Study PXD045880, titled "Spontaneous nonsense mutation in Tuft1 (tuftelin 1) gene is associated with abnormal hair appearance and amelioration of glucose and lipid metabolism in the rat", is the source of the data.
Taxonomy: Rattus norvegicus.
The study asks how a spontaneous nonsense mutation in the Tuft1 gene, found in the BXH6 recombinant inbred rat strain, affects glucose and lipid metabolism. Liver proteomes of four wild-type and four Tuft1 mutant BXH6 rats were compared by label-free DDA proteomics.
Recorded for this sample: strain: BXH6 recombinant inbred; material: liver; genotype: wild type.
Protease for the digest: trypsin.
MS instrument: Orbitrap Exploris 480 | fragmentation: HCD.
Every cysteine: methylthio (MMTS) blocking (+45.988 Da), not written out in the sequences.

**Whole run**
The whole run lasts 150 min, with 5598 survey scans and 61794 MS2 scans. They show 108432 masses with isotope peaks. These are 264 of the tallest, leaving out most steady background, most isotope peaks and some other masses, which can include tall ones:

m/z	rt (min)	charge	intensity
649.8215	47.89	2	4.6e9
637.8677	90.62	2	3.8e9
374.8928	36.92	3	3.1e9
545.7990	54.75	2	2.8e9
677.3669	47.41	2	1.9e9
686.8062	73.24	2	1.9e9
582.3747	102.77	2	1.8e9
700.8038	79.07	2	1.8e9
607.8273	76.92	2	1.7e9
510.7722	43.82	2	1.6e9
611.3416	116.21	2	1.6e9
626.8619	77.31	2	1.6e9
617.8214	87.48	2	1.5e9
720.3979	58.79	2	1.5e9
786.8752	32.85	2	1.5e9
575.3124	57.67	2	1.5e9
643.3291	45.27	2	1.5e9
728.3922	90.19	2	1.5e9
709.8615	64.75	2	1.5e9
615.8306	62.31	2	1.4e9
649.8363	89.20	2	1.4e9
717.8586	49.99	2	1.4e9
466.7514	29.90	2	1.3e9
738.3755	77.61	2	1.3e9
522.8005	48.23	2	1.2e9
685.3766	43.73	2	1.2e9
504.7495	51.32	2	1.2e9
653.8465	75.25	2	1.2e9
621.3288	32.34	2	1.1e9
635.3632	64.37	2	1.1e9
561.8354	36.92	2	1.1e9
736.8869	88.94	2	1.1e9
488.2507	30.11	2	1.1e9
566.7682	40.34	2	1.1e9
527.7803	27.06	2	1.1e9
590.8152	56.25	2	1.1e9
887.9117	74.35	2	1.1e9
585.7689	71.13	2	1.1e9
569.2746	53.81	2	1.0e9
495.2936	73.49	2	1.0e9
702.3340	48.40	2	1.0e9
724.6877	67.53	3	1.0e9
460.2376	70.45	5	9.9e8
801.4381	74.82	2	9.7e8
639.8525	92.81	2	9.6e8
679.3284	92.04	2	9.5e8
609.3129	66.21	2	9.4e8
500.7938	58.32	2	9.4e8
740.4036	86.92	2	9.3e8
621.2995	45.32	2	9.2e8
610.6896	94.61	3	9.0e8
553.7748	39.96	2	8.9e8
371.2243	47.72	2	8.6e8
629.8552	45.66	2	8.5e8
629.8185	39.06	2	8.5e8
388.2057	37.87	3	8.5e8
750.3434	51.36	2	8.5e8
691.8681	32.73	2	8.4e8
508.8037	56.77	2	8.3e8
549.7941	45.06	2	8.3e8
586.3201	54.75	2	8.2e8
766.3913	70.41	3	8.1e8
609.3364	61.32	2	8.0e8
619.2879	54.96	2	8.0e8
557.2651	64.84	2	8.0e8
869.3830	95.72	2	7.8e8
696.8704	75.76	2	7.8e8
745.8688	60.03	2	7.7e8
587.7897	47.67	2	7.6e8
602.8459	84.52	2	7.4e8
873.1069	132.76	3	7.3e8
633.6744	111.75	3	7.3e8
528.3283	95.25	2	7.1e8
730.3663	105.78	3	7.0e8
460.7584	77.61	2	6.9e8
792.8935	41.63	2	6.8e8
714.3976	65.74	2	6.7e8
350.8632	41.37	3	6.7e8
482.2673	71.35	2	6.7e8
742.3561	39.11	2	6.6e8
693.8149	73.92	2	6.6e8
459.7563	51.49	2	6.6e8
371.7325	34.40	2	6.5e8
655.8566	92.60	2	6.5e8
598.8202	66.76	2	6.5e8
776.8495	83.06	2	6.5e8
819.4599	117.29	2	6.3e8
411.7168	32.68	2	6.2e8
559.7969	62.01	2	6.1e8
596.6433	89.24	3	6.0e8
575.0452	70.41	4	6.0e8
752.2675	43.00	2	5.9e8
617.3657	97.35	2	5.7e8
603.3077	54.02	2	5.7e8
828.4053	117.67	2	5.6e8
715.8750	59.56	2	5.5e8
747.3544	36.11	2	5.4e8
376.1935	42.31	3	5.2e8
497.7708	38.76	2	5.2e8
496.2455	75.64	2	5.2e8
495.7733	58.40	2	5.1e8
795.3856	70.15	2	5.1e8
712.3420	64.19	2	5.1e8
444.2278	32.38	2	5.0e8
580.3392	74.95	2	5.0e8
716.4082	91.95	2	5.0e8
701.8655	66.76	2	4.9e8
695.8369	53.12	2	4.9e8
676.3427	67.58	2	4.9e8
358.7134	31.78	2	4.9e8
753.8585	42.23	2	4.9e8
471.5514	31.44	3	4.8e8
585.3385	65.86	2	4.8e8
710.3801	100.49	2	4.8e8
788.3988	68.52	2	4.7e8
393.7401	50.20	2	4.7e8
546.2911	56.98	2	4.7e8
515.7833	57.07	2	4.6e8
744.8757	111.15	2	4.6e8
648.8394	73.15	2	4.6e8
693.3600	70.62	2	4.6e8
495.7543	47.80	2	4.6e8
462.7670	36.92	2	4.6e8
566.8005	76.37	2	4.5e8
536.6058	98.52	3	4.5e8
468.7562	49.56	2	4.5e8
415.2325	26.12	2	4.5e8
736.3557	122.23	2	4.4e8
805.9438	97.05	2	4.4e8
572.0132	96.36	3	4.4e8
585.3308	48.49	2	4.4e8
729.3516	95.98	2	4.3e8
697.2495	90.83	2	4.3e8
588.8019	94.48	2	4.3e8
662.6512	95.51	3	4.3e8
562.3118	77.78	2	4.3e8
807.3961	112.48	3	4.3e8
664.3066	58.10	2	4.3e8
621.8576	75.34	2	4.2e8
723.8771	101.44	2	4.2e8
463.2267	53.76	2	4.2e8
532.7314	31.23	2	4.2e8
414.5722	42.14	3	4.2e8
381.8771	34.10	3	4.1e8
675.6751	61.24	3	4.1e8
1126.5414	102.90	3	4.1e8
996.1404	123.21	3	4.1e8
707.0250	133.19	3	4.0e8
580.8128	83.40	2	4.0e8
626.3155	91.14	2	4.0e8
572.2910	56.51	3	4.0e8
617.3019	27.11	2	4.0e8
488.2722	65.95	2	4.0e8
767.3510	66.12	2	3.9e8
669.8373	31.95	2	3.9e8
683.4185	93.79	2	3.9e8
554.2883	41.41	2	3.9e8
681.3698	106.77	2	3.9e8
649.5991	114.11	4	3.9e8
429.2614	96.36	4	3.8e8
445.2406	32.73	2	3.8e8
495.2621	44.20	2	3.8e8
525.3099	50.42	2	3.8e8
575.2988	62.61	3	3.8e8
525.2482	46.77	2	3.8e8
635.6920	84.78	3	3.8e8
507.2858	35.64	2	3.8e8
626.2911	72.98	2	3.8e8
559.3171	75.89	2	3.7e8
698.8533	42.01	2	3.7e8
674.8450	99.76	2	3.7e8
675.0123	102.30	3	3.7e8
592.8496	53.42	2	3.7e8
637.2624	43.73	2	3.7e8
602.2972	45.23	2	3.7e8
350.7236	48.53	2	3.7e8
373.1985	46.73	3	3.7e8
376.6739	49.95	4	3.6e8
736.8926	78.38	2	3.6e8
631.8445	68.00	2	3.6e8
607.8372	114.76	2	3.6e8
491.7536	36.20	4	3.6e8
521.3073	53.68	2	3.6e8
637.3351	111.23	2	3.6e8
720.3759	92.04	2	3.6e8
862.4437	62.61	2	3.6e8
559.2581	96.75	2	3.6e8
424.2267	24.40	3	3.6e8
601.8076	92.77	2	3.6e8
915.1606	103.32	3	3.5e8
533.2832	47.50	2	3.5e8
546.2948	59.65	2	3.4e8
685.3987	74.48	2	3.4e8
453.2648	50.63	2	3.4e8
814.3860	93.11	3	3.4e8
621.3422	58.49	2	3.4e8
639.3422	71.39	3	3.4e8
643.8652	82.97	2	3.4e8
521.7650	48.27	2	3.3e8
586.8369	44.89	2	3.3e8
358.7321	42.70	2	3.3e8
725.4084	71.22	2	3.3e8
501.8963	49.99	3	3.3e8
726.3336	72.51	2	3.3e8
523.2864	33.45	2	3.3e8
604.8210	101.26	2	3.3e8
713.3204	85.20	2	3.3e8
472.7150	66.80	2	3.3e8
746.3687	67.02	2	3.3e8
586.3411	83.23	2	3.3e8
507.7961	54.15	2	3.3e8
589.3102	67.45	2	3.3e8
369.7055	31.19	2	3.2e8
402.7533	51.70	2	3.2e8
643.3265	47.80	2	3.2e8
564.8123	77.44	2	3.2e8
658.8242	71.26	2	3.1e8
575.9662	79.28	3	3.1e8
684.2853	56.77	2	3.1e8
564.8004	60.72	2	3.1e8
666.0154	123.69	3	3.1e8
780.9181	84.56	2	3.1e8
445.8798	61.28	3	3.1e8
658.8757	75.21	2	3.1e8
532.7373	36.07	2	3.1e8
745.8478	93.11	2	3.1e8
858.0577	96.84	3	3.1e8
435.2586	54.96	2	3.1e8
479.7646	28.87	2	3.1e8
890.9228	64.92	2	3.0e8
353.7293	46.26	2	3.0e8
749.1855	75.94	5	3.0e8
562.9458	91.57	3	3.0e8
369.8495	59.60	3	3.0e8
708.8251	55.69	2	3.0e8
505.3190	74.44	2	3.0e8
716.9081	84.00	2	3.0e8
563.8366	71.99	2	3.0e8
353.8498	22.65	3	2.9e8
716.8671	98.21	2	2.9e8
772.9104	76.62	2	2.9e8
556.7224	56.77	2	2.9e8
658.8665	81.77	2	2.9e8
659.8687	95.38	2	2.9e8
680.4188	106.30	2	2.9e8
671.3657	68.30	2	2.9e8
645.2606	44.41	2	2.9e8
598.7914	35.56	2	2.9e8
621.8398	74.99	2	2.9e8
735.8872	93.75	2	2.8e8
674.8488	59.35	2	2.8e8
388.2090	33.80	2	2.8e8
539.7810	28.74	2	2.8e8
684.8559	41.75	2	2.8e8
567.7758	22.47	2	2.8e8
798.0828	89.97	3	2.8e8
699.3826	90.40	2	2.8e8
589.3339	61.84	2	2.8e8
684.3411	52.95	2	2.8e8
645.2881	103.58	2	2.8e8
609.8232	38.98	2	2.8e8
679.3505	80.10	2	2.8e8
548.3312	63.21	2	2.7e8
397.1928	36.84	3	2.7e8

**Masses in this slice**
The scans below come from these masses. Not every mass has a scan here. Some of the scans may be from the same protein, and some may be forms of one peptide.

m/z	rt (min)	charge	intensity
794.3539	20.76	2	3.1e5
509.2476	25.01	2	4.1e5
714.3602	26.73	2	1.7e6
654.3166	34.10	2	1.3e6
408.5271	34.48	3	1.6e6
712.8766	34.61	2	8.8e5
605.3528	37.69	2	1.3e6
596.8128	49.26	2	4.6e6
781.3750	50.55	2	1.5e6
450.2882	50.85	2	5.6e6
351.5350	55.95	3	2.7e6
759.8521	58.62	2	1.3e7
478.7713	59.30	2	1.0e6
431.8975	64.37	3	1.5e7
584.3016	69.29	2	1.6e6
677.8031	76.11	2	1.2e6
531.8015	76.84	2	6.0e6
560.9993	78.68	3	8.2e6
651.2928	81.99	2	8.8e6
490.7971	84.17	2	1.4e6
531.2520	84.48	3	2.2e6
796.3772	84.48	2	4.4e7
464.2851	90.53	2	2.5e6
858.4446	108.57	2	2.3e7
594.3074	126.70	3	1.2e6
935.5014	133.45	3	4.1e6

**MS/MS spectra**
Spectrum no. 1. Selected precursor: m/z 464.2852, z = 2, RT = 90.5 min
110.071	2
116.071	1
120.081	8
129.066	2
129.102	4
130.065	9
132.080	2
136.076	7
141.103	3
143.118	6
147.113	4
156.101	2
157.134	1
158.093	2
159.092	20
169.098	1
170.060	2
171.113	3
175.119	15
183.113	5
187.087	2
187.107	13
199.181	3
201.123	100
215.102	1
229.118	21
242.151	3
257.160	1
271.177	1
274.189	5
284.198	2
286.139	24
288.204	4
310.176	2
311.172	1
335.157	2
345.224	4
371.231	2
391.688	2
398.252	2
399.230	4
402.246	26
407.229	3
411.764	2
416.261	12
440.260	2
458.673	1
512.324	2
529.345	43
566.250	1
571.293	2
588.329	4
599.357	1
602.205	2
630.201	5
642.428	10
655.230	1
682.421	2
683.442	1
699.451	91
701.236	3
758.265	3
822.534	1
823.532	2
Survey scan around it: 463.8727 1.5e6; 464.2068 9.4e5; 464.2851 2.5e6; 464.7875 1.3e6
Top candidate: DLGLLQLR (99%)
Source protein: Tetratricopeptide repeat protein 39B (Ttc39b, D3ZC96)
Matched peaks: 175.119 [y1]; 288.204 [y2]; 416.261 [y3]; 529.345 [y4]; 642.428 [y5]; 699.451 [y6]; 229.118 [b2]; 286.139 [b3]; 158.093 [y1-NH3]; 271.177 [y2-NH3]; 398.252 [y3-H2O]; 512.324 [y4-NH3]; 682.421 [y6-NH3]; 201.123 [a2]; 143.118 [int(LG-CO)]; 171.113 [int(LG)]; 242.151 [int(LQ)]; 284.198 [int(LGL)]

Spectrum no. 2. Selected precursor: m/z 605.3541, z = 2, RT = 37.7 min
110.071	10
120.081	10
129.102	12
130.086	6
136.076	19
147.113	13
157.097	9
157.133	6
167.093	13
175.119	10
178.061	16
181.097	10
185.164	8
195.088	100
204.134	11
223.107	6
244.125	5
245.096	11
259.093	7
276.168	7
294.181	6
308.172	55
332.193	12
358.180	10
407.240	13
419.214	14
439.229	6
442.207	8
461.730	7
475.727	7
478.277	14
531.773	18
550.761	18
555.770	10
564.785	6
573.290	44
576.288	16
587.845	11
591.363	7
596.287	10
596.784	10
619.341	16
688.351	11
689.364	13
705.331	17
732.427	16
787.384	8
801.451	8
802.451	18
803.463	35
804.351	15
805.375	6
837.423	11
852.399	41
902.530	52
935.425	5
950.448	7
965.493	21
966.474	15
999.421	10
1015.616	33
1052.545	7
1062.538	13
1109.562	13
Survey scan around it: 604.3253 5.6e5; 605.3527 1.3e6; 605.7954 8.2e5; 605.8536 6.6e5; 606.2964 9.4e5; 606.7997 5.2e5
Top candidate: GHIVAISSIQGK (99%)
Source protein: Dehydrogenase/reductase SDR family member 7B (Dhrs7b, Q5RJY4)
Matched peaks: 147.113 [y1]; 204.134 [y2]; 332.193 [y3]; 619.341 [y6]; 732.427 [y7]; 803.463 [y8]; 902.530 [y9]; 1015.616 [y10]; 195.088 [b2]; 308.172 [b3]; 407.240 [b4]; 478.277 [b5]; 591.363 [b6]; 129.102 [y1-H2O]; 130.086 [y1-NH3]; 167.093 [a2]; 110.071 [imm(H)]

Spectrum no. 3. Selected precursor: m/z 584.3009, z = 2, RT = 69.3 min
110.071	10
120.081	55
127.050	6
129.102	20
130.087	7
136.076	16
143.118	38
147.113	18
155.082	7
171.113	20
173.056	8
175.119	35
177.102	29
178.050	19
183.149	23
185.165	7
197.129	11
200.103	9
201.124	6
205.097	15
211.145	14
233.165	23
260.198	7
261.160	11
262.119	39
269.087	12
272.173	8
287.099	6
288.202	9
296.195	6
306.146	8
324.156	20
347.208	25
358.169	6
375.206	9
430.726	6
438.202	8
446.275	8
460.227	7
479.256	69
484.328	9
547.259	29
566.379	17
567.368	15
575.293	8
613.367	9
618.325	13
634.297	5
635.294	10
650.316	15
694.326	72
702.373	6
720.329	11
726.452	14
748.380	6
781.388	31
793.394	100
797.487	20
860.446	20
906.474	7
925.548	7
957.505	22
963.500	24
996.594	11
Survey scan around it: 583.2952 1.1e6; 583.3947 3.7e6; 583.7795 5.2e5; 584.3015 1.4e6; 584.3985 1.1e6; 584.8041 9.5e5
Top candidate: GFGIVFSNGNR (99%)
Source protein: Cytochrome P450 2C7 (Cyp2c7, P05179)
Matched peaks: 175.119 [y1]; 460.227 [y4]; 547.259 [y5]; 694.326 [y6]; 793.394 [y7]; 906.474 [y8]; 963.500 [y9]; 205.097 [b2]; 262.119 [b3]; 375.206 [b4]; 177.102 [a2]; 347.208 [a4]; 575.293 [precursor-H2O 2+]; 120.081 [imm(F)]
Looks chimeric with: AVAQALEVIPR (2+, m/z 583.85): 171.113 [b2]; 272.173 [y2]; 484.328 [y4]; 613.367 [y5]; 726.452 [y6]; 797.487 [y7]; 925.548 [y8]

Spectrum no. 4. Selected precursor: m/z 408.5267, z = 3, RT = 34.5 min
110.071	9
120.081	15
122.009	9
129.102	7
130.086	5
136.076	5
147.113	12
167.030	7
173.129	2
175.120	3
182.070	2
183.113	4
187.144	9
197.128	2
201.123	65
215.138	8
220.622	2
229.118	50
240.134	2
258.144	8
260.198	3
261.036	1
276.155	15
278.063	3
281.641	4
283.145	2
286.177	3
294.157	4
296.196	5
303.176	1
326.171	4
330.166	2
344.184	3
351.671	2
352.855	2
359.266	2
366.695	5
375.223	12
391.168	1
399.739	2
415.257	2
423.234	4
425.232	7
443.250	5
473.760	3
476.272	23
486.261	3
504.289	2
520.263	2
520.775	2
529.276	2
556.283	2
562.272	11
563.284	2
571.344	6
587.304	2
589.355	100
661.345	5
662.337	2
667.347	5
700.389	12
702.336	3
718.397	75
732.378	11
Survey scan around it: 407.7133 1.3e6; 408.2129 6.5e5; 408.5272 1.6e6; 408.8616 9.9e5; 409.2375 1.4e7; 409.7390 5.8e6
Top candidate: CQTLAVHSYR (90%)
Source protein: Coagulation factor XII (F12, D3ZTE0)
Matched peaks: 175.120 [y1]; 562.272 [y4]; 281.641 [y4 2+]; 661.345 [y5]; 732.378 [y6]; 366.695 [y6 2+]; 423.234 [y7 2+]; 473.760 [y8 2+]; 278.063 [b2]; 529.276 [y9-NH3 2+]; 261.036 [b2-NH3]; 122.009 [a1]; 110.071 [imm(H)]; 136.076 [imm(Y)]

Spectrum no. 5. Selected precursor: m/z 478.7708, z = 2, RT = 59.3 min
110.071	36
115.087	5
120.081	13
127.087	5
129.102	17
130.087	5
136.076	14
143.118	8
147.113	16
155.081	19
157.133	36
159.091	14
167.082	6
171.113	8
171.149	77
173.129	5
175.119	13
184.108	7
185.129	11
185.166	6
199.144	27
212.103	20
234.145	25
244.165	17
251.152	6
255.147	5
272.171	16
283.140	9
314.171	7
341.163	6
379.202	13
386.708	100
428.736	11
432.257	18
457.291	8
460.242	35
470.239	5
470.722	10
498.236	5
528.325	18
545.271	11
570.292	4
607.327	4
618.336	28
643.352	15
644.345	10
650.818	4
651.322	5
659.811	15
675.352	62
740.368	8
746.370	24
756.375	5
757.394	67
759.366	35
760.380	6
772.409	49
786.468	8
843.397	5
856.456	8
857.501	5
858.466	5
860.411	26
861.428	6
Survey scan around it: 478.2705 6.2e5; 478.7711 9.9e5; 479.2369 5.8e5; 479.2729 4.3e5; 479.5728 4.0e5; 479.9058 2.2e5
Top candidate: ALPGWSVAR (99%)
Source protein: Putative GTP-binding protein 6 (Gtpbp6, A0A8I5ZU18)
Matched peaks: 175.119 [y1]; 432.257 [y4]; 618.336 [y5]; 675.352 [y6]; 772.409 [y7]; 386.708 [y7 2+]; 185.129 [b2]; 157.133 [a2]; 341.163 [int(PGW)]; 159.091 [imm(W)]

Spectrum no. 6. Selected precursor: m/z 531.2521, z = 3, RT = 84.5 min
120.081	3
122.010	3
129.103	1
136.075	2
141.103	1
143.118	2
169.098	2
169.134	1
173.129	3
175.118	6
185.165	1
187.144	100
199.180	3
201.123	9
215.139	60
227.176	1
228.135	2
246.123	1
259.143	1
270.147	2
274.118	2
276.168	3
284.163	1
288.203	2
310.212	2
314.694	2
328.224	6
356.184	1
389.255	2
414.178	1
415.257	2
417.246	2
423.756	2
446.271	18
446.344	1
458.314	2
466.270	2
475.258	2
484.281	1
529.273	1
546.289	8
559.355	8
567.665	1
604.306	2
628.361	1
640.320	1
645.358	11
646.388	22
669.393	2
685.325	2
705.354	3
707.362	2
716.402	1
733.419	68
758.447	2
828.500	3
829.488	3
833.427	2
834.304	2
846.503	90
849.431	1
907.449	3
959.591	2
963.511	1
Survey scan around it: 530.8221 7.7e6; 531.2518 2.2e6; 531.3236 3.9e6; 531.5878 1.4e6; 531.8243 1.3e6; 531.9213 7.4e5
Top candidate: VQEEAQCLVEELR (90%)
Source protein: Cytochrome P450 2C7 (Cyp2c7, P05179)
Matched peaks: 175.118 [y1]; 288.203 [y2]; 417.246 [y3]; 546.289 [y4]; 645.358 [y5]; 758.447 [y6]; 907.449 [y7]; 228.135 [b2]; 685.325 [b6]; 834.304 [b7]
Looks chimeric with: TLLSSLGITR (2+, m/z 530.82): 215.139 [b2]; 276.168 [y2]; 328.224 [b3]; 389.255 [y3]; 415.257 [b4]; 446.271 [y4]; 559.355 [y5]; 646.388 [y6]; 733.419 [y7]; 846.503 [y8]; 959.591 [y9]

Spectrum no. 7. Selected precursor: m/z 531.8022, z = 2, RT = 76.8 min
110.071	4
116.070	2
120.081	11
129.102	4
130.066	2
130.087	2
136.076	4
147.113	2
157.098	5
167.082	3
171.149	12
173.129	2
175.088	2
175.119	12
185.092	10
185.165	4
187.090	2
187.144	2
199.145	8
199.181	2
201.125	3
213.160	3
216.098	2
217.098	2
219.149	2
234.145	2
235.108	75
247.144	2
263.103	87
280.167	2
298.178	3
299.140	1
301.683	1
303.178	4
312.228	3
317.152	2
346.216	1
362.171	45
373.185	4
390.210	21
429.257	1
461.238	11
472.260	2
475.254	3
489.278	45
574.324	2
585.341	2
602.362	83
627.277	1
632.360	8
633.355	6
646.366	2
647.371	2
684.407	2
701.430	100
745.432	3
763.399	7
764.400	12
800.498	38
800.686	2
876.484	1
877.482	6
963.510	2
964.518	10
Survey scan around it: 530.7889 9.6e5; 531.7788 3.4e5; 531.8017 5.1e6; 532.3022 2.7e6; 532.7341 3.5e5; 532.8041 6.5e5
Top candidate: DFVVLVSQR (99%)
Source protein: Acetyl-coenzyme A thioesterase (Acot12, Q99NB7)
Matched peaks: 175.119 [y1]; 303.178 [y2]; 390.210 [y3]; 489.278 [y4]; 602.362 [y5]; 301.683 [y5 2+]; 701.430 [y6]; 800.498 [y7]; 263.103 [b2]; 362.171 [b3]; 461.238 [b4]; 574.324 [b5]; 373.185 [y3-NH3]; 585.341 [y5-NH3]; 684.407 [y6-NH3]; 235.108 [a2]; 171.149 [int(VV-CO)]; 185.165 [int(VL-CO)]; 199.145 [int(VV)]; 213.160 [int(VL)]; 216.098 [int(SQ)]; 219.149 [int(FV-CO)]; 247.144 [int(FV)]; 312.228 [int(VVL)]; 346.216 [int(FVV)]; 120.081 [imm(F)]

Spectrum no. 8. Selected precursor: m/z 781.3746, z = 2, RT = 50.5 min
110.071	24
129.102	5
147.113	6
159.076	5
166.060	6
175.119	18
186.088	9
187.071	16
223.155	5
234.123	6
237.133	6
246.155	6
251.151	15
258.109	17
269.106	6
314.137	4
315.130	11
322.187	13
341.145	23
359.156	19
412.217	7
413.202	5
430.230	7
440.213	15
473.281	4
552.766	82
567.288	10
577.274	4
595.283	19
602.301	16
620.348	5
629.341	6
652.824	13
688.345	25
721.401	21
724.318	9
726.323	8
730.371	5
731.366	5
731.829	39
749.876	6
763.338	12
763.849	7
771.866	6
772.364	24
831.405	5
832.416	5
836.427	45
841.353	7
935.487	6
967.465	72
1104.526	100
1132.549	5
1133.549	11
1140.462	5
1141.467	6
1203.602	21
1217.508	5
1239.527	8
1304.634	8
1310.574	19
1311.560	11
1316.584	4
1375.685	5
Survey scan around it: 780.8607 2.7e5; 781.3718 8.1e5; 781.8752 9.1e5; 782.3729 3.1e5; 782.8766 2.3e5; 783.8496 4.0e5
Top candidate: GEATVHMDTFQVAR (99%)
Source protein: PTB-containing, cubilin and LRP1-interacting protein (Pid1, Q7TPA0)
Matched peaks: 175.119 [y1]; 246.155 [y2]; 473.281 [y4]; 620.348 [y5]; 721.401 [y6]; 836.427 [y7]; 967.465 [y8]; 1104.526 [y9]; 552.766 [y9 2+]; 1203.602 [y10]; 602.301 [y10 2+]; 1304.634 [y11]; 652.824 [y11 2+]; 1375.685 [y12]; 688.345 [y12 2+]; 187.071 [b2]; 258.109 [b3]; 359.156 [b4]; 595.283 [b6]; 726.323 [b7]; 841.353 [b8]; 1316.584 [b12]; 341.145 [b4-H2O]; 440.213 [b5-H2O]; 577.274 [b6-H2O]; 159.076 [a2]; 567.288 [a6]; 772.364 [precursor-H2O 2+]; 237.133 [int(VH)]; 269.106 [int(HM)]; 110.071 [imm(H)]

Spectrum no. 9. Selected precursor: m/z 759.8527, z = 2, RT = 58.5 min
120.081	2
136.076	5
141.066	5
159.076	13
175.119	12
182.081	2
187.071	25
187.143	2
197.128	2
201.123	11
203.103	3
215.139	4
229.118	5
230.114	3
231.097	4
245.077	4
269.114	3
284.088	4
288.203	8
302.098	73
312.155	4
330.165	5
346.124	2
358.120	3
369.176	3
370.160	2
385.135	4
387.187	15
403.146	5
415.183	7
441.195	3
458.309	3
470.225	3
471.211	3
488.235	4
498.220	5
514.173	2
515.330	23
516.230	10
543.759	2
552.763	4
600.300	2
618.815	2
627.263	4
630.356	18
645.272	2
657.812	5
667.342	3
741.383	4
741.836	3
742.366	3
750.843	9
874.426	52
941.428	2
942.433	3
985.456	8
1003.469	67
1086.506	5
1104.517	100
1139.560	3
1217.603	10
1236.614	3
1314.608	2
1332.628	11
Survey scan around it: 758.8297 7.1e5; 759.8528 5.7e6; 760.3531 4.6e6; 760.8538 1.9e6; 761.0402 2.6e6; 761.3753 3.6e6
Top candidate: GEDLTEDEDGGIIR (99%)
Source protein: Peptidyl-prolyl cis-trans isomerase FKBP4 (Fkbp4, Q9QVC8)
Matched peaks: 175.119 [y1]; 288.203 [y2]; 458.309 [y4]; 515.330 [y5]; 630.356 [y6]; 874.426 [y8]; 1003.469 [y9]; 1104.517 [y10]; 552.763 [y10 2+]; 1217.603 [y11]; 1332.628 [y12]; 187.071 [b2]; 302.098 [b3]; 415.183 [b4]; 516.230 [b5]; 645.272 [b6]; 741.383 [y7-H2O]; 742.366 [y7-NH3]; 985.456 [y9-H2O]; 1086.506 [y10-H2O]; 543.759 [y10-H2O 2+]; 600.300 [y11-H2O 2+]; 1314.608 [y12-H2O]; 657.812 [y12-H2O 2+]; 284.088 [b3-H2O]; 498.220 [b5-H2O]; 627.263 [b6-H2O]; 159.076 [a2]; 387.187 [a4]; 488.235 [a5]; 750.843 [precursor-H2O 2+]; 187.143 [int(LT-CO)]; 197.128 [int(LT-H2O)]; 201.123 [int(DL-CO)]; 203.103 [int(TE-CO)]; 215.139 [int(LT)]; 229.118 [int(DL)]; 231.097 [int(TE)]; 245.077 [int(ED)]; 312.155 [int(DLT-H2O)]; 330.165 [int(DLT)]; 346.124 [int(TED)]

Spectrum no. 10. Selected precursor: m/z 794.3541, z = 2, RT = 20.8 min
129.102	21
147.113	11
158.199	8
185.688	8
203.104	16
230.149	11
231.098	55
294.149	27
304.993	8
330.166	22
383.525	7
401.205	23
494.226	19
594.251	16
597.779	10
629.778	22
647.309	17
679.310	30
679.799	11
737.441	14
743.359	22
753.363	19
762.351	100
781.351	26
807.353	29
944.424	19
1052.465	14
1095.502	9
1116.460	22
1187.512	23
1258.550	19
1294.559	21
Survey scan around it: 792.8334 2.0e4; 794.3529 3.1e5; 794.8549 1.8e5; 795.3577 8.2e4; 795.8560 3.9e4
Top candidate: TEVAAGDHPTDAEM(ox)K (99%)
Source protein: Peptidyl-prolyl cis-trans isomerase FKBP4 (Fkbp4, Q9QVC8)
Matched peaks: 147.113 [y1]; 294.149 [y2]; 494.226 [y4]; 807.353 [y7]; 944.424 [y8]; 1116.460 [y10]; 1187.512 [y11]; 594.251 [y11 2+]; 1258.550 [y12]; 629.778 [y12 2+]; 679.310 [y13 2+]; 231.098 [b2]; 330.166 [b3]; 401.205 [b4]; 781.351 [b8]; 1294.559 [b13]; 129.102 [y1-H2O]; 230.149 [y2-CH4SO]; 743.359 [y7-CH4SO]; 1052.465 [y10-CH4SO]; 597.779 [y12-CH4SO 2+]; 647.309 [y13-CH4SO 2+]; 203.104 [a2]; 762.351 [precursor-CH4SO 2+]

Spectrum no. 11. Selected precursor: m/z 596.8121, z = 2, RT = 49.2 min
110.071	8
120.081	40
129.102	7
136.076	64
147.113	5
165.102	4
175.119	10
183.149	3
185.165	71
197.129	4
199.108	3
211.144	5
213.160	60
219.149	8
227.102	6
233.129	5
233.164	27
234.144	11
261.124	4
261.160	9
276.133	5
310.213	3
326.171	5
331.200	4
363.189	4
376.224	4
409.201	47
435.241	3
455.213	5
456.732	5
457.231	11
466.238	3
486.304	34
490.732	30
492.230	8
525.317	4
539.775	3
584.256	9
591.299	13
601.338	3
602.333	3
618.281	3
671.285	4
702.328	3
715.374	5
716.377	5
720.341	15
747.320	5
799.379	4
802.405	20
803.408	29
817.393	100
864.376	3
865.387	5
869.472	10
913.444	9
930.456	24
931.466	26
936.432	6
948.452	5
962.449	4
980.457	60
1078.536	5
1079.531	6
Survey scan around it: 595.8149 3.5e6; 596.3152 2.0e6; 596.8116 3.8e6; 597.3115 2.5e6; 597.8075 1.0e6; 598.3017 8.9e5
Top candidate: LVYPEVEESK (99%)
Source protein: Sodium/nucleoside cotransporter 1 (Slc28a1, Q62674) (or a close relative)
Matched peaks: 147.113 [y1]; 234.144 [y2]; 363.189 [y3]; 492.230 [y4]; 591.299 [y5]; 720.341 [y6]; 817.393 [y7]; 409.201 [y7 2+]; 980.457 [y8]; 490.732 [y8 2+]; 1079.531 [y9]; 213.160 [b2]; 376.224 [b3]; 129.102 [y1-H2O]; 702.328 [y6-H2O]; 799.379 [y7-H2O]; 962.449 [y8-H2O]; 185.165 [a2]; 199.108 [int(PE-CO)]; 227.102 [int(PE)]; 233.129 [int(YP-CO)]; 261.124 [int(YP)]; 326.171 [int(PEV)]; 455.213 [int(PEVE)]; 584.256 [int(PEVEE)]; 671.285 [int(PEVEES)]; 136.076 [imm(Y)]

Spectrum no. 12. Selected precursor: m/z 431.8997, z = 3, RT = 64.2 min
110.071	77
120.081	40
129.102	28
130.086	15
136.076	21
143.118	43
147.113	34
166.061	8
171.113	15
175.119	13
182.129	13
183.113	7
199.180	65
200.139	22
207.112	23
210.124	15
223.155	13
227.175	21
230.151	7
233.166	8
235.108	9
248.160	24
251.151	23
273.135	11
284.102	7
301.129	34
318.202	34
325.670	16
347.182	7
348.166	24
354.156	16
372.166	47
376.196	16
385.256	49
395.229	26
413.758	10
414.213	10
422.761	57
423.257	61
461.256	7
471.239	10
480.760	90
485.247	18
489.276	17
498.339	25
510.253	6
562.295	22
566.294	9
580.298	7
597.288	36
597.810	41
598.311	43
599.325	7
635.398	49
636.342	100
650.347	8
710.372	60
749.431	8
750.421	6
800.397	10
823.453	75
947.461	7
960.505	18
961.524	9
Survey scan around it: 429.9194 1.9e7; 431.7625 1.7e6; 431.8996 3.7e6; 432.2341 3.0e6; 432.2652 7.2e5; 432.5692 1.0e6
Top candidate: VAYHLLSDFTK (99%)
Source protein: Acetyl-coenzyme A thioesterase (Acot12, Q99NB7)
Matched peaks: 147.113 [y1]; 248.160 [y2]; 395.229 [y3]; 510.253 [y4]; 597.288 [y5]; 710.372 [y6]; 823.453 [y7]; 480.760 [y8 2+]; 562.295 [y9 2+]; 597.810 [y10 2+]; 171.113 [b2]; 471.239 [b4]; 129.102 [y1-H2O]; 130.086 [y1-NH3]; 230.151 [y2-H2O]; 143.118 [a2]; 199.180 [int(LL-CO)]; 207.112 [int(AY-CO)]; 223.155 [int(HL-CO)]; 227.175 [int(LL)]; 235.108 [int(AY)]; 251.151 [int(HL)]; 273.135 [int(YH-CO)]; 301.129 [int(YH)]; 372.166 [int(AYH)]; 414.213 [int(YHL)]; 485.247 [int(AYHL)]; 110.071 [imm(H)]; 120.081 [imm(F)]; 136.076 [imm(Y)]; 598.311 [y10 2+ 13C]

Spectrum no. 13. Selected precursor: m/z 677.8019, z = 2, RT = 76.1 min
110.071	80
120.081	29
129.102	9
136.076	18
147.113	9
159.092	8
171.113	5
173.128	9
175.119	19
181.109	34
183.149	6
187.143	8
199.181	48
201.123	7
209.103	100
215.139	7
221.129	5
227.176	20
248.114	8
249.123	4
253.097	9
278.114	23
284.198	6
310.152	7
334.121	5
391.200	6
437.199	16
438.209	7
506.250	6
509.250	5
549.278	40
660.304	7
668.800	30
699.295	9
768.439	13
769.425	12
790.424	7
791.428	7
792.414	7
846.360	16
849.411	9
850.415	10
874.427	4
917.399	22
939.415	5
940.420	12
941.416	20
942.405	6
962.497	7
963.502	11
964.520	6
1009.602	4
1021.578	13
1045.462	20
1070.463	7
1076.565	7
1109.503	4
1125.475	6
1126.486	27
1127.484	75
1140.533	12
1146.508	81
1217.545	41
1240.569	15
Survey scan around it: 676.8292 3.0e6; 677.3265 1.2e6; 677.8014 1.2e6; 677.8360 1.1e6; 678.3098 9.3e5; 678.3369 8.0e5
Top candidate: HATQAFFDCLR (90%)
Source protein: Dehydrogenase/reductase SDR family member 7B (Dhrs7b, Q5RJY4)
Matched peaks: 175.119 [y1]; 437.199 [y3]; 699.295 [y5]; 846.360 [y6]; 917.399 [y7]; 1045.462 [y8]; 1146.508 [y9]; 1217.545 [y10]; 209.103 [b2]; 310.152 [b3]; 438.209 [b4]; 509.250 [b5]; 181.109 [a2]; 668.800 [precursor-H2O 2+]; 110.071 [imm(H)]; 120.081 [imm(F)]
Looks chimeric with: ILGECLQPGGYR (2+, m/z 676.33): 227.176 [b2]; 284.198 [b3]; 549.278 [y5]; 790.424 [y7]; 939.415 [y8]; 1125.475 [y10]

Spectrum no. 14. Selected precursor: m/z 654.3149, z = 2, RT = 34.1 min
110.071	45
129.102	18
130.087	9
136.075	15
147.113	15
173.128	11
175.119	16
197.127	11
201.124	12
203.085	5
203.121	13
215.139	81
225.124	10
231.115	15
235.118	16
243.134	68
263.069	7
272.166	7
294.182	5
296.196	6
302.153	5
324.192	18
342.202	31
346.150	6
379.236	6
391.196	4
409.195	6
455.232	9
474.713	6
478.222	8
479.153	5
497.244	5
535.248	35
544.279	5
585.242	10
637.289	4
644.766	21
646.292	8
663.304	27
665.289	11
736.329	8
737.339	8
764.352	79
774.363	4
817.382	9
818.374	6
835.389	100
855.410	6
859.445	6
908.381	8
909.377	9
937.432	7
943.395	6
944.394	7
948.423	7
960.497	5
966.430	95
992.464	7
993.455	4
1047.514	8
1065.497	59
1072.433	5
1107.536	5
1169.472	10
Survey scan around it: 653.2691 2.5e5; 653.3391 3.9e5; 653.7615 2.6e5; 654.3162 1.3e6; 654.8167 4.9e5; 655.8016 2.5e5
Top candidate: EIVMATQGSSER (99%)
Source protein: Protein tyrosine phosphatase, receptor-type, F interacting protein, binding protein 2, isoform CRA_e (Ppfibp2, A6I7S0)
Matched peaks: 175.119 [y1]; 391.196 [y3]; 478.222 [y4]; 535.248 [y5]; 663.304 [y6]; 764.352 [y7]; 835.389 [y8]; 966.430 [y9]; 1065.497 [y10]; 243.134 [b2]; 342.202 [b3]; 544.279 [b5]; 817.382 [y8-H2O]; 409.195 [y8-H2O 2+]; 948.423 [y9-H2O]; 474.713 [y9-H2O 2+]; 225.124 [b2-H2O]; 324.192 [b3-H2O]; 455.232 [b4-H2O]; 215.139 [a2]; 203.085 [int(MA)]; 203.121 [int(VM-CO)]; 231.115 [int(VM)]; 302.153 [int(VMA)]

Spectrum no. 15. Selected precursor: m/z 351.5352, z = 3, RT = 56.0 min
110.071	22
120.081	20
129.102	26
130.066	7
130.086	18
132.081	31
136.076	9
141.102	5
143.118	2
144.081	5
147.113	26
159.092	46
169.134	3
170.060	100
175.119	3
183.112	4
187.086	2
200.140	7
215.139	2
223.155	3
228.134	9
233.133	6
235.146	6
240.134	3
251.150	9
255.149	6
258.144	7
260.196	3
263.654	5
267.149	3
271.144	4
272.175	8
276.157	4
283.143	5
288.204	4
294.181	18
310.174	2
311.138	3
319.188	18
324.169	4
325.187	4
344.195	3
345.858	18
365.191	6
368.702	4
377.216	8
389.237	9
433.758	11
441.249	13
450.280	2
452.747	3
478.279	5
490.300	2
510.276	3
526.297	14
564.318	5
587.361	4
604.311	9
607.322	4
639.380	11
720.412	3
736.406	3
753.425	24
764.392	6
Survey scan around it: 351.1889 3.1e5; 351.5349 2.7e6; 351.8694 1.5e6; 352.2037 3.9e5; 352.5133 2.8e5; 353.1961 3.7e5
Top candidate: WINLHLEK (99%)
Source protein: Calmin (Clmn, A0A8I5ZQ75)
Matched peaks: 147.113 [y1]; 276.157 [y2]; 389.237 [y3]; 526.297 [y4]; 263.654 [y4 2+]; 639.380 [y5]; 753.425 [y6]; 377.216 [y6 2+]; 433.758 [y7 2+]; 129.102 [y1-H2O]; 130.086 [y1-NH3]; 258.144 [y2-H2O]; 130.066 [y2-NH3 2+]; 368.702 [y6-NH3 2+]; 324.169 [b5-NH3 2+]; 272.175 [a2]; 345.858 [precursor-NH3 3+]; 365.191 [int(NLH)]; 478.279 [int(INLH)]; 110.071 [imm(H)]; 159.092 [imm(W)]

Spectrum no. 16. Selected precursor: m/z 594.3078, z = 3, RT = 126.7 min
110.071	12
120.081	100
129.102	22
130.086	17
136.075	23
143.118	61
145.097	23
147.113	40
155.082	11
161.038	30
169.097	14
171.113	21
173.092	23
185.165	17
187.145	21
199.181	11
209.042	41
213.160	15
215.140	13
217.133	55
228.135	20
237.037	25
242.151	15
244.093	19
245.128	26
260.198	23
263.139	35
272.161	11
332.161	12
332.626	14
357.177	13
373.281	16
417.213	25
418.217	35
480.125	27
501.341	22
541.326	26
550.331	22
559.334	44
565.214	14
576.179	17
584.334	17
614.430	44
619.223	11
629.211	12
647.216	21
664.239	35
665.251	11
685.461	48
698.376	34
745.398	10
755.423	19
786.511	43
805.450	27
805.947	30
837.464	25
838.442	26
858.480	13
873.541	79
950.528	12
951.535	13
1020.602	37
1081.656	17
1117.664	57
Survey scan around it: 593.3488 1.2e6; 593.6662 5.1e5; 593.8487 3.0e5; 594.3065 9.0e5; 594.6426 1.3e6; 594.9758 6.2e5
Top candidate: SCENLAPFSTALQLLK (99%)
Source protein: Aminoacyl tRNA synthase complex-interacting multifunctional protein 2 (Aimp2, Q32PX2)
Matched peaks: 147.113 [y1]; 260.198 [y2]; 373.281 [y3]; 187.145 [y3 2+]; 501.341 [y4]; 614.430 [y5]; 685.461 [y6]; 786.511 [y7]; 873.541 [y8]; 1020.602 [y9]; 1117.664 [y10]; 559.334 [y10 2+]; 237.037 [b2]; 480.125 [b4]; 664.239 [b6]; 129.102 [y1-H2O]; 130.086 [y1-NH3]; 550.331 [y10-H2O 2+]; 838.442 [y15-H2O 2+]; 576.179 [b5-NH3]; 647.216 [b6-NH3]; 209.042 [a2]; 145.097 [int(TA-CO)]; 155.082 [int(TA-H2O)]; 169.097 [int(AP)]; 173.092 [int(TA)]; 217.133 [int(PF-CO)]; 228.135 [int(NL)]; 242.151 [int(LQ)]; 244.093 [int(EN)]; 245.128 [int(PF)]; 332.161 [int(PFS)]; 357.177 [int(ENL)]; 120.081 [imm(F)]

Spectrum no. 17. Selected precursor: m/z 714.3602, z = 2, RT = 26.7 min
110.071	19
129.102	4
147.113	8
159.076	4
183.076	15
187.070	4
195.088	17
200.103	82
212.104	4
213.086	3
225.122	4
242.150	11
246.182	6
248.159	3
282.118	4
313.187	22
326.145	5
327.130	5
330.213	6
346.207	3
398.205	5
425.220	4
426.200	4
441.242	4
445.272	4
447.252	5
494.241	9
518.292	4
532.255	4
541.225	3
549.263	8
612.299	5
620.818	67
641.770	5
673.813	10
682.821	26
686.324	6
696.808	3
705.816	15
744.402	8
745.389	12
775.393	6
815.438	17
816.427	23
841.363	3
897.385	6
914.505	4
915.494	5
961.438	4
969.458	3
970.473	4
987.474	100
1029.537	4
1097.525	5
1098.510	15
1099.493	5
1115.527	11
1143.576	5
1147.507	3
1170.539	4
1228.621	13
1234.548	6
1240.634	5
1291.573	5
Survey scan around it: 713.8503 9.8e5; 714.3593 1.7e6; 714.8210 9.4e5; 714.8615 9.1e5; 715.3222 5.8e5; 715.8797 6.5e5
Top candidate: AQIQPDEQATQAK (99%)
Source protein: A-kinase anchor protein 5 (Akap5, P24587)
Matched peaks: 147.113 [y1]; 346.207 [y3]; 447.252 [y4]; 518.292 [y5]; 775.393 [y7]; 987.474 [y9]; 494.241 [y9 2+]; 1115.527 [y10]; 1228.621 [y11]; 200.103 [b2]; 313.187 [b3]; 441.242 [b4]; 129.102 [y1-H2O]; 969.458 [y9-H2O]; 1097.525 [y10-H2O]; 1098.510 [y10-NH3]; 549.263 [y10-H2O 2+]; 183.076 [b2-NH3]; 213.086 [int(PD)]; 242.150 [int(QI)]; 541.225 [int(PDEQA)]

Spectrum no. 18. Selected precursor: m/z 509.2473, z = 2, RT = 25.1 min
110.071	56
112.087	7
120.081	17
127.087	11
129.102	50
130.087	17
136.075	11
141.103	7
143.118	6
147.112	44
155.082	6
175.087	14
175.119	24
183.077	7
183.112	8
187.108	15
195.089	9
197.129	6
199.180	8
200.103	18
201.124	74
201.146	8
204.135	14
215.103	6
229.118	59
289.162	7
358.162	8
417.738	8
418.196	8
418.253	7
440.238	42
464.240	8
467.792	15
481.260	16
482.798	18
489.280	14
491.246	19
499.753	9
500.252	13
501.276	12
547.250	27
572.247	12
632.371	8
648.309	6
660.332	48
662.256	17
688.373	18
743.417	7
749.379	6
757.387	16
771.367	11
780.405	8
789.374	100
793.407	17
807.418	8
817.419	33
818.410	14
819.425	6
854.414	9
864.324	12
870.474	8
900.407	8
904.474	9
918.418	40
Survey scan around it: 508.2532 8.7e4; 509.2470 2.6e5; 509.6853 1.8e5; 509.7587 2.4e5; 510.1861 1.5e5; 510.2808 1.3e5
Top candidate: VEELENER (99%)
Source protein: Protein tyrosine phosphatase, receptor-type, F interacting protein, binding protein 2, isoform CRA_e (Ppfibp2, A6I7S0)
Matched peaks: 175.119 [y1]; 547.250 [y4]; 660.332 [y5]; 789.374 [y6]; 918.418 [y7]; 229.118 [b2]; 358.162 [b3]; 771.367 [y6-H2O]; 900.407 [y7-H2O]; 201.124 [a2]; 112.087 [imm(R-NH3)]

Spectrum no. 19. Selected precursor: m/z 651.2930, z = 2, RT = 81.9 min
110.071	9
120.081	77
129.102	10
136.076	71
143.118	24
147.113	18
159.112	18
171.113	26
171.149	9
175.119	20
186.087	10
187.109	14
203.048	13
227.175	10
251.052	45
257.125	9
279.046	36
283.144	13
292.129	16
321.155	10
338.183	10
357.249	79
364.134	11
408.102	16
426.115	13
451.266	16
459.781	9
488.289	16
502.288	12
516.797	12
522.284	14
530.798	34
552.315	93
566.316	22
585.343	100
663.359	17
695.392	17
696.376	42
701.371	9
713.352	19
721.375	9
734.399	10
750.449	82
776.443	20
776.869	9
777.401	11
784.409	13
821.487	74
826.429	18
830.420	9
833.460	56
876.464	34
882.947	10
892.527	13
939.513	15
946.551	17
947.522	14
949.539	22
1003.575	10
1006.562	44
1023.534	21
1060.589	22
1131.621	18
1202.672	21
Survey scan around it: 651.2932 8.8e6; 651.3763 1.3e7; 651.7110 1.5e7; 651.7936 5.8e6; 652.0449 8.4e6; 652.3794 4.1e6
Top candidate: ECFYQPMPLK (99%)
Source protein: Transmembrane emp24 domain-containing protein 5 (Tmed5, Q6AXN3)
Matched peaks: 147.113 [y1]; 357.249 [y3]; 488.289 [y4]; 585.343 [y5]; 876.464 [y7]; 1023.534 [y8]; 279.046 [b2]; 426.115 [b3]; 129.102 [y1-H2O]; 696.376 [y6-NH3]; 408.102 [b3-H2O]; 251.052 [a2]; 120.081 [imm(F)]; 136.076 [imm(Y)]

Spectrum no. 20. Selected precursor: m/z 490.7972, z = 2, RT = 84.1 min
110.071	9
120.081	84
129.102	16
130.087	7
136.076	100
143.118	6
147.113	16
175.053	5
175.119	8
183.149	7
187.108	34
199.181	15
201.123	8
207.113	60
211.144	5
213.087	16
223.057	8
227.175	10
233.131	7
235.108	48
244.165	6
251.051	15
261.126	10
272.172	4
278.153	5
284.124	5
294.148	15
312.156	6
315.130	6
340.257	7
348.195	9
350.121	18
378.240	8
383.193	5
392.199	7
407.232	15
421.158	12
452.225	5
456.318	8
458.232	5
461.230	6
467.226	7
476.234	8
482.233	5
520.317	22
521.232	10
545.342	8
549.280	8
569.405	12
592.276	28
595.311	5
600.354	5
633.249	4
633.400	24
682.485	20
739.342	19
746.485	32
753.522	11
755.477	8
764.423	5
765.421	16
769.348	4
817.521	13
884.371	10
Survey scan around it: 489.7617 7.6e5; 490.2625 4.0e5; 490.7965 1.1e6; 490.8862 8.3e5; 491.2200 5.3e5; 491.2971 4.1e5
Top candidate: YALLLLM(ox)K (99%)
Source protein: Cytochrome P450 2C7 (Cyp2c7, P05179)
Matched peaks: 147.113 [y1]; 294.148 [y2]; 407.232 [y3]; 520.317 [y4]; 633.400 [y5]; 746.485 [y6]; 817.521 [y7]; 235.108 [b2]; 348.195 [b3]; 129.102 [y1-H2O]; 130.087 [y1-NH3]; 456.318 [y4-CH4SO]; 569.405 [y5-CH4SO]; 682.485 [y6-CH4SO]; 753.522 [y7-CH4SO]; 207.113 [a2]; 340.257 [int(LLL)]; 136.076 [imm(Y)]

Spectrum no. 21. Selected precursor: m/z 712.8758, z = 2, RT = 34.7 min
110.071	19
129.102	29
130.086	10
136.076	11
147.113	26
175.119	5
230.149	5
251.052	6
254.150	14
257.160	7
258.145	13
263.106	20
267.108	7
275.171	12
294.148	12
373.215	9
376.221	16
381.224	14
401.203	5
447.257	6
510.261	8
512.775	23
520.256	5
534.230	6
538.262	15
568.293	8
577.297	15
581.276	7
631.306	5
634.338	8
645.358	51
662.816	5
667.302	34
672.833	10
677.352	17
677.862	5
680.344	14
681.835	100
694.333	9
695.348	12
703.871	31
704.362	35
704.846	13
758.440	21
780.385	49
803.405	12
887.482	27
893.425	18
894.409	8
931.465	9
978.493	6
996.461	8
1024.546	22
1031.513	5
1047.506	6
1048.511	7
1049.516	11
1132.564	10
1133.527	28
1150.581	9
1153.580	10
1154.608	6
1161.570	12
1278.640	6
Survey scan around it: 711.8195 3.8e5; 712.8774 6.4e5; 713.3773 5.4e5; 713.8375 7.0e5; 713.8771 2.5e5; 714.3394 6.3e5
Top candidate: ASIEHELPTATQK (99%)
Source protein: Protein phosphatase 1 regulatory subunit 21 (Ppp1r21, F1LYZ8)
Matched peaks: 147.113 [y1]; 275.171 [y2]; 376.221 [y3]; 447.257 [y4]; 645.358 [y6]; 758.440 [y7]; 887.482 [y8]; 1024.546 [y9]; 512.775 [y9 2+]; 1153.580 [y10]; 577.297 [y10 2+]; 677.352 [y12 2+]; 401.203 [b4]; 538.262 [b5]; 667.302 [b6]; 780.385 [b7]; 978.493 [b9]; 1049.516 [b10]; 1150.581 [b11]; 1278.640 [b12]; 129.102 [y1-H2O]; 130.086 [y1-NH3]; 257.160 [y2-H2O]; 258.145 [y2-NH3]; 568.293 [y10-H2O 2+]; 254.150 [b3-H2O]; 520.256 [b5-H2O]; 1031.513 [b10-H2O]; 1132.564 [b11-H2O]; 631.306 [b12-NH3 2+]; 703.871 [precursor-H2O 2+]; 704.362 [precursor-NH3 2+]; 267.108 [int(EH)]; 110.071 [imm(H)]
Looks chimeric with: RFDDAVVQSDM(ox)K (2+, m/z 713.84): 294.148 [y2]; 534.230 [b4]; 803.405 [b7]; 931.465 [b8]; 1133.527 [b10]

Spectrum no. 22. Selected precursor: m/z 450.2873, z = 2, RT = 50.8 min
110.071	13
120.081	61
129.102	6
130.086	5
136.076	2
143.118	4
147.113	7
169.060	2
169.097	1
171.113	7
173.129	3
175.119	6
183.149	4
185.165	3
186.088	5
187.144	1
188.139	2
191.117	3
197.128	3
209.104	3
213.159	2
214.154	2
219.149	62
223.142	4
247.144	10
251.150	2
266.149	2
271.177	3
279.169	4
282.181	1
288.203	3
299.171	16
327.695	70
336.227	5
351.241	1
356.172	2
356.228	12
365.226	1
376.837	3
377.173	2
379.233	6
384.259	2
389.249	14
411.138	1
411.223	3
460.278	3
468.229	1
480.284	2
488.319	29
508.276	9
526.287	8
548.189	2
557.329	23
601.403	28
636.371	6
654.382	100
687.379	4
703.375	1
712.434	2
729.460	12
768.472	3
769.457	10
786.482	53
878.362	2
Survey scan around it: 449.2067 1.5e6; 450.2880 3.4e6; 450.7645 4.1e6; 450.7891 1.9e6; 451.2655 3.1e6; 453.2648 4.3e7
Top candidate: IGQIVTIR (99%)
Source protein: Acetyl-coenzyme A thioesterase (Acot12, Q99NB7)
Matched peaks: 175.119 [y1]; 288.203 [y2]; 389.249 [y3]; 488.319 [y4]; 601.403 [y5]; 729.460 [y6]; 786.482 [y7]; 171.113 [b2]; 299.171 [b3]; 712.434 [y6-NH3]; 356.228 [y6-H2O 2+]; 768.472 [y7-H2O]; 769.457 [y7-NH3]; 143.118 [a2]; 271.177 [a3]

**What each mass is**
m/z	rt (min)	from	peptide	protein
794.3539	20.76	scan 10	TEVAAGDHPTDAEM(ox)K	Fkbp4
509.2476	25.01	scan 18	VEELENER	Ppfibp2
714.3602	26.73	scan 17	AQIQPDEQATQAK	Akap5
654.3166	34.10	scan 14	EIVMATQGSSER	Ppfibp2
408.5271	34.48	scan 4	CQTLAVHSYR	F12
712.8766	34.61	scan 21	ASIEHELPTATQK	Ppp1r21
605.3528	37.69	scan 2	GHIVAISSIQGK	Dhrs7b
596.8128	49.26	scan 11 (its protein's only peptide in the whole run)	LVYPEVEESK	Slc28a1 (or a close relative) (rests on one peptide)
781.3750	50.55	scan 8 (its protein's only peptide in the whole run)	GEATVHMDTFQVAR	Pid1 (rests on one peptide)
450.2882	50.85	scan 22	IGQIVTIR	Acot12
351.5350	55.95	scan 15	WINLHLEK	Clmn
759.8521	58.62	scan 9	GEDLTEDEDGGIIR	Fkbp4
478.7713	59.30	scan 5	ALPGWSVAR	Gtpbp6
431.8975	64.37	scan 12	VAYHLLSDFTK	Acot12
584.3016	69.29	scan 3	GFGIVFSNGNR	Cyp2c7
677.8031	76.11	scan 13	HATQAFFDCLR	Dhrs7b
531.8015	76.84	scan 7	DFVVLVSQR	Acot12
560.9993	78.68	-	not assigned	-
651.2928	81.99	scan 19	ECFYQPMPLK	Tmed5
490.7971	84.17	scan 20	YALLLLM(ox)K	Cyp2c7
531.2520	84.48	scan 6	VQEEAQCLVEELR	Cyp2c7
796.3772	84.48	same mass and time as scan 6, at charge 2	VQEEAQCLVEELR	Cyp2c7
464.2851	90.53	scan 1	DLGLLQLR	Ttc39b
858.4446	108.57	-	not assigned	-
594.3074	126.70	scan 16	SCENLAPFSTALQLLK	Aimp2
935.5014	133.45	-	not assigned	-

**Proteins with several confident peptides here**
- Scans 2 and 13: 2 peptides of Dehydrogenase/reductase SDR family member 7B (Dhrs7b, Q5RJY4). These scans cover residues 187-198 and 212-222 of its 325 residues.
- Scans 3, 6 and 20: 3 peptides of Cytochrome P450 2C7 (Cyp2c7, P05179). These scans cover residues 109-119, 145-157 and 308-315 of its 490 residues.
- Scans 7, 12 and 22: 3 peptides of Acetyl-coenzyme A thioesterase (Acot12, Q99NB7). These scans cover residues 68-75, 403-413 and 451-459 of its 556 residues.
- Scans 9 and 10: 2 peptides of Peptidyl-prolyl cis-trans isomerase FKBP4 (Fkbp4, Q9QVC8). These scans cover residues 139-152 and 427-441 of its 458 residues.
- Scans 14 and 18: 2 peptides of Protein tyrosine phosphatase, receptor-type, F interacting protein, binding protein 2, isoform CRA_e (Ppfibp2, A6I7S0). These scans cover residues 219-226 and 314-325 of its 887 residues.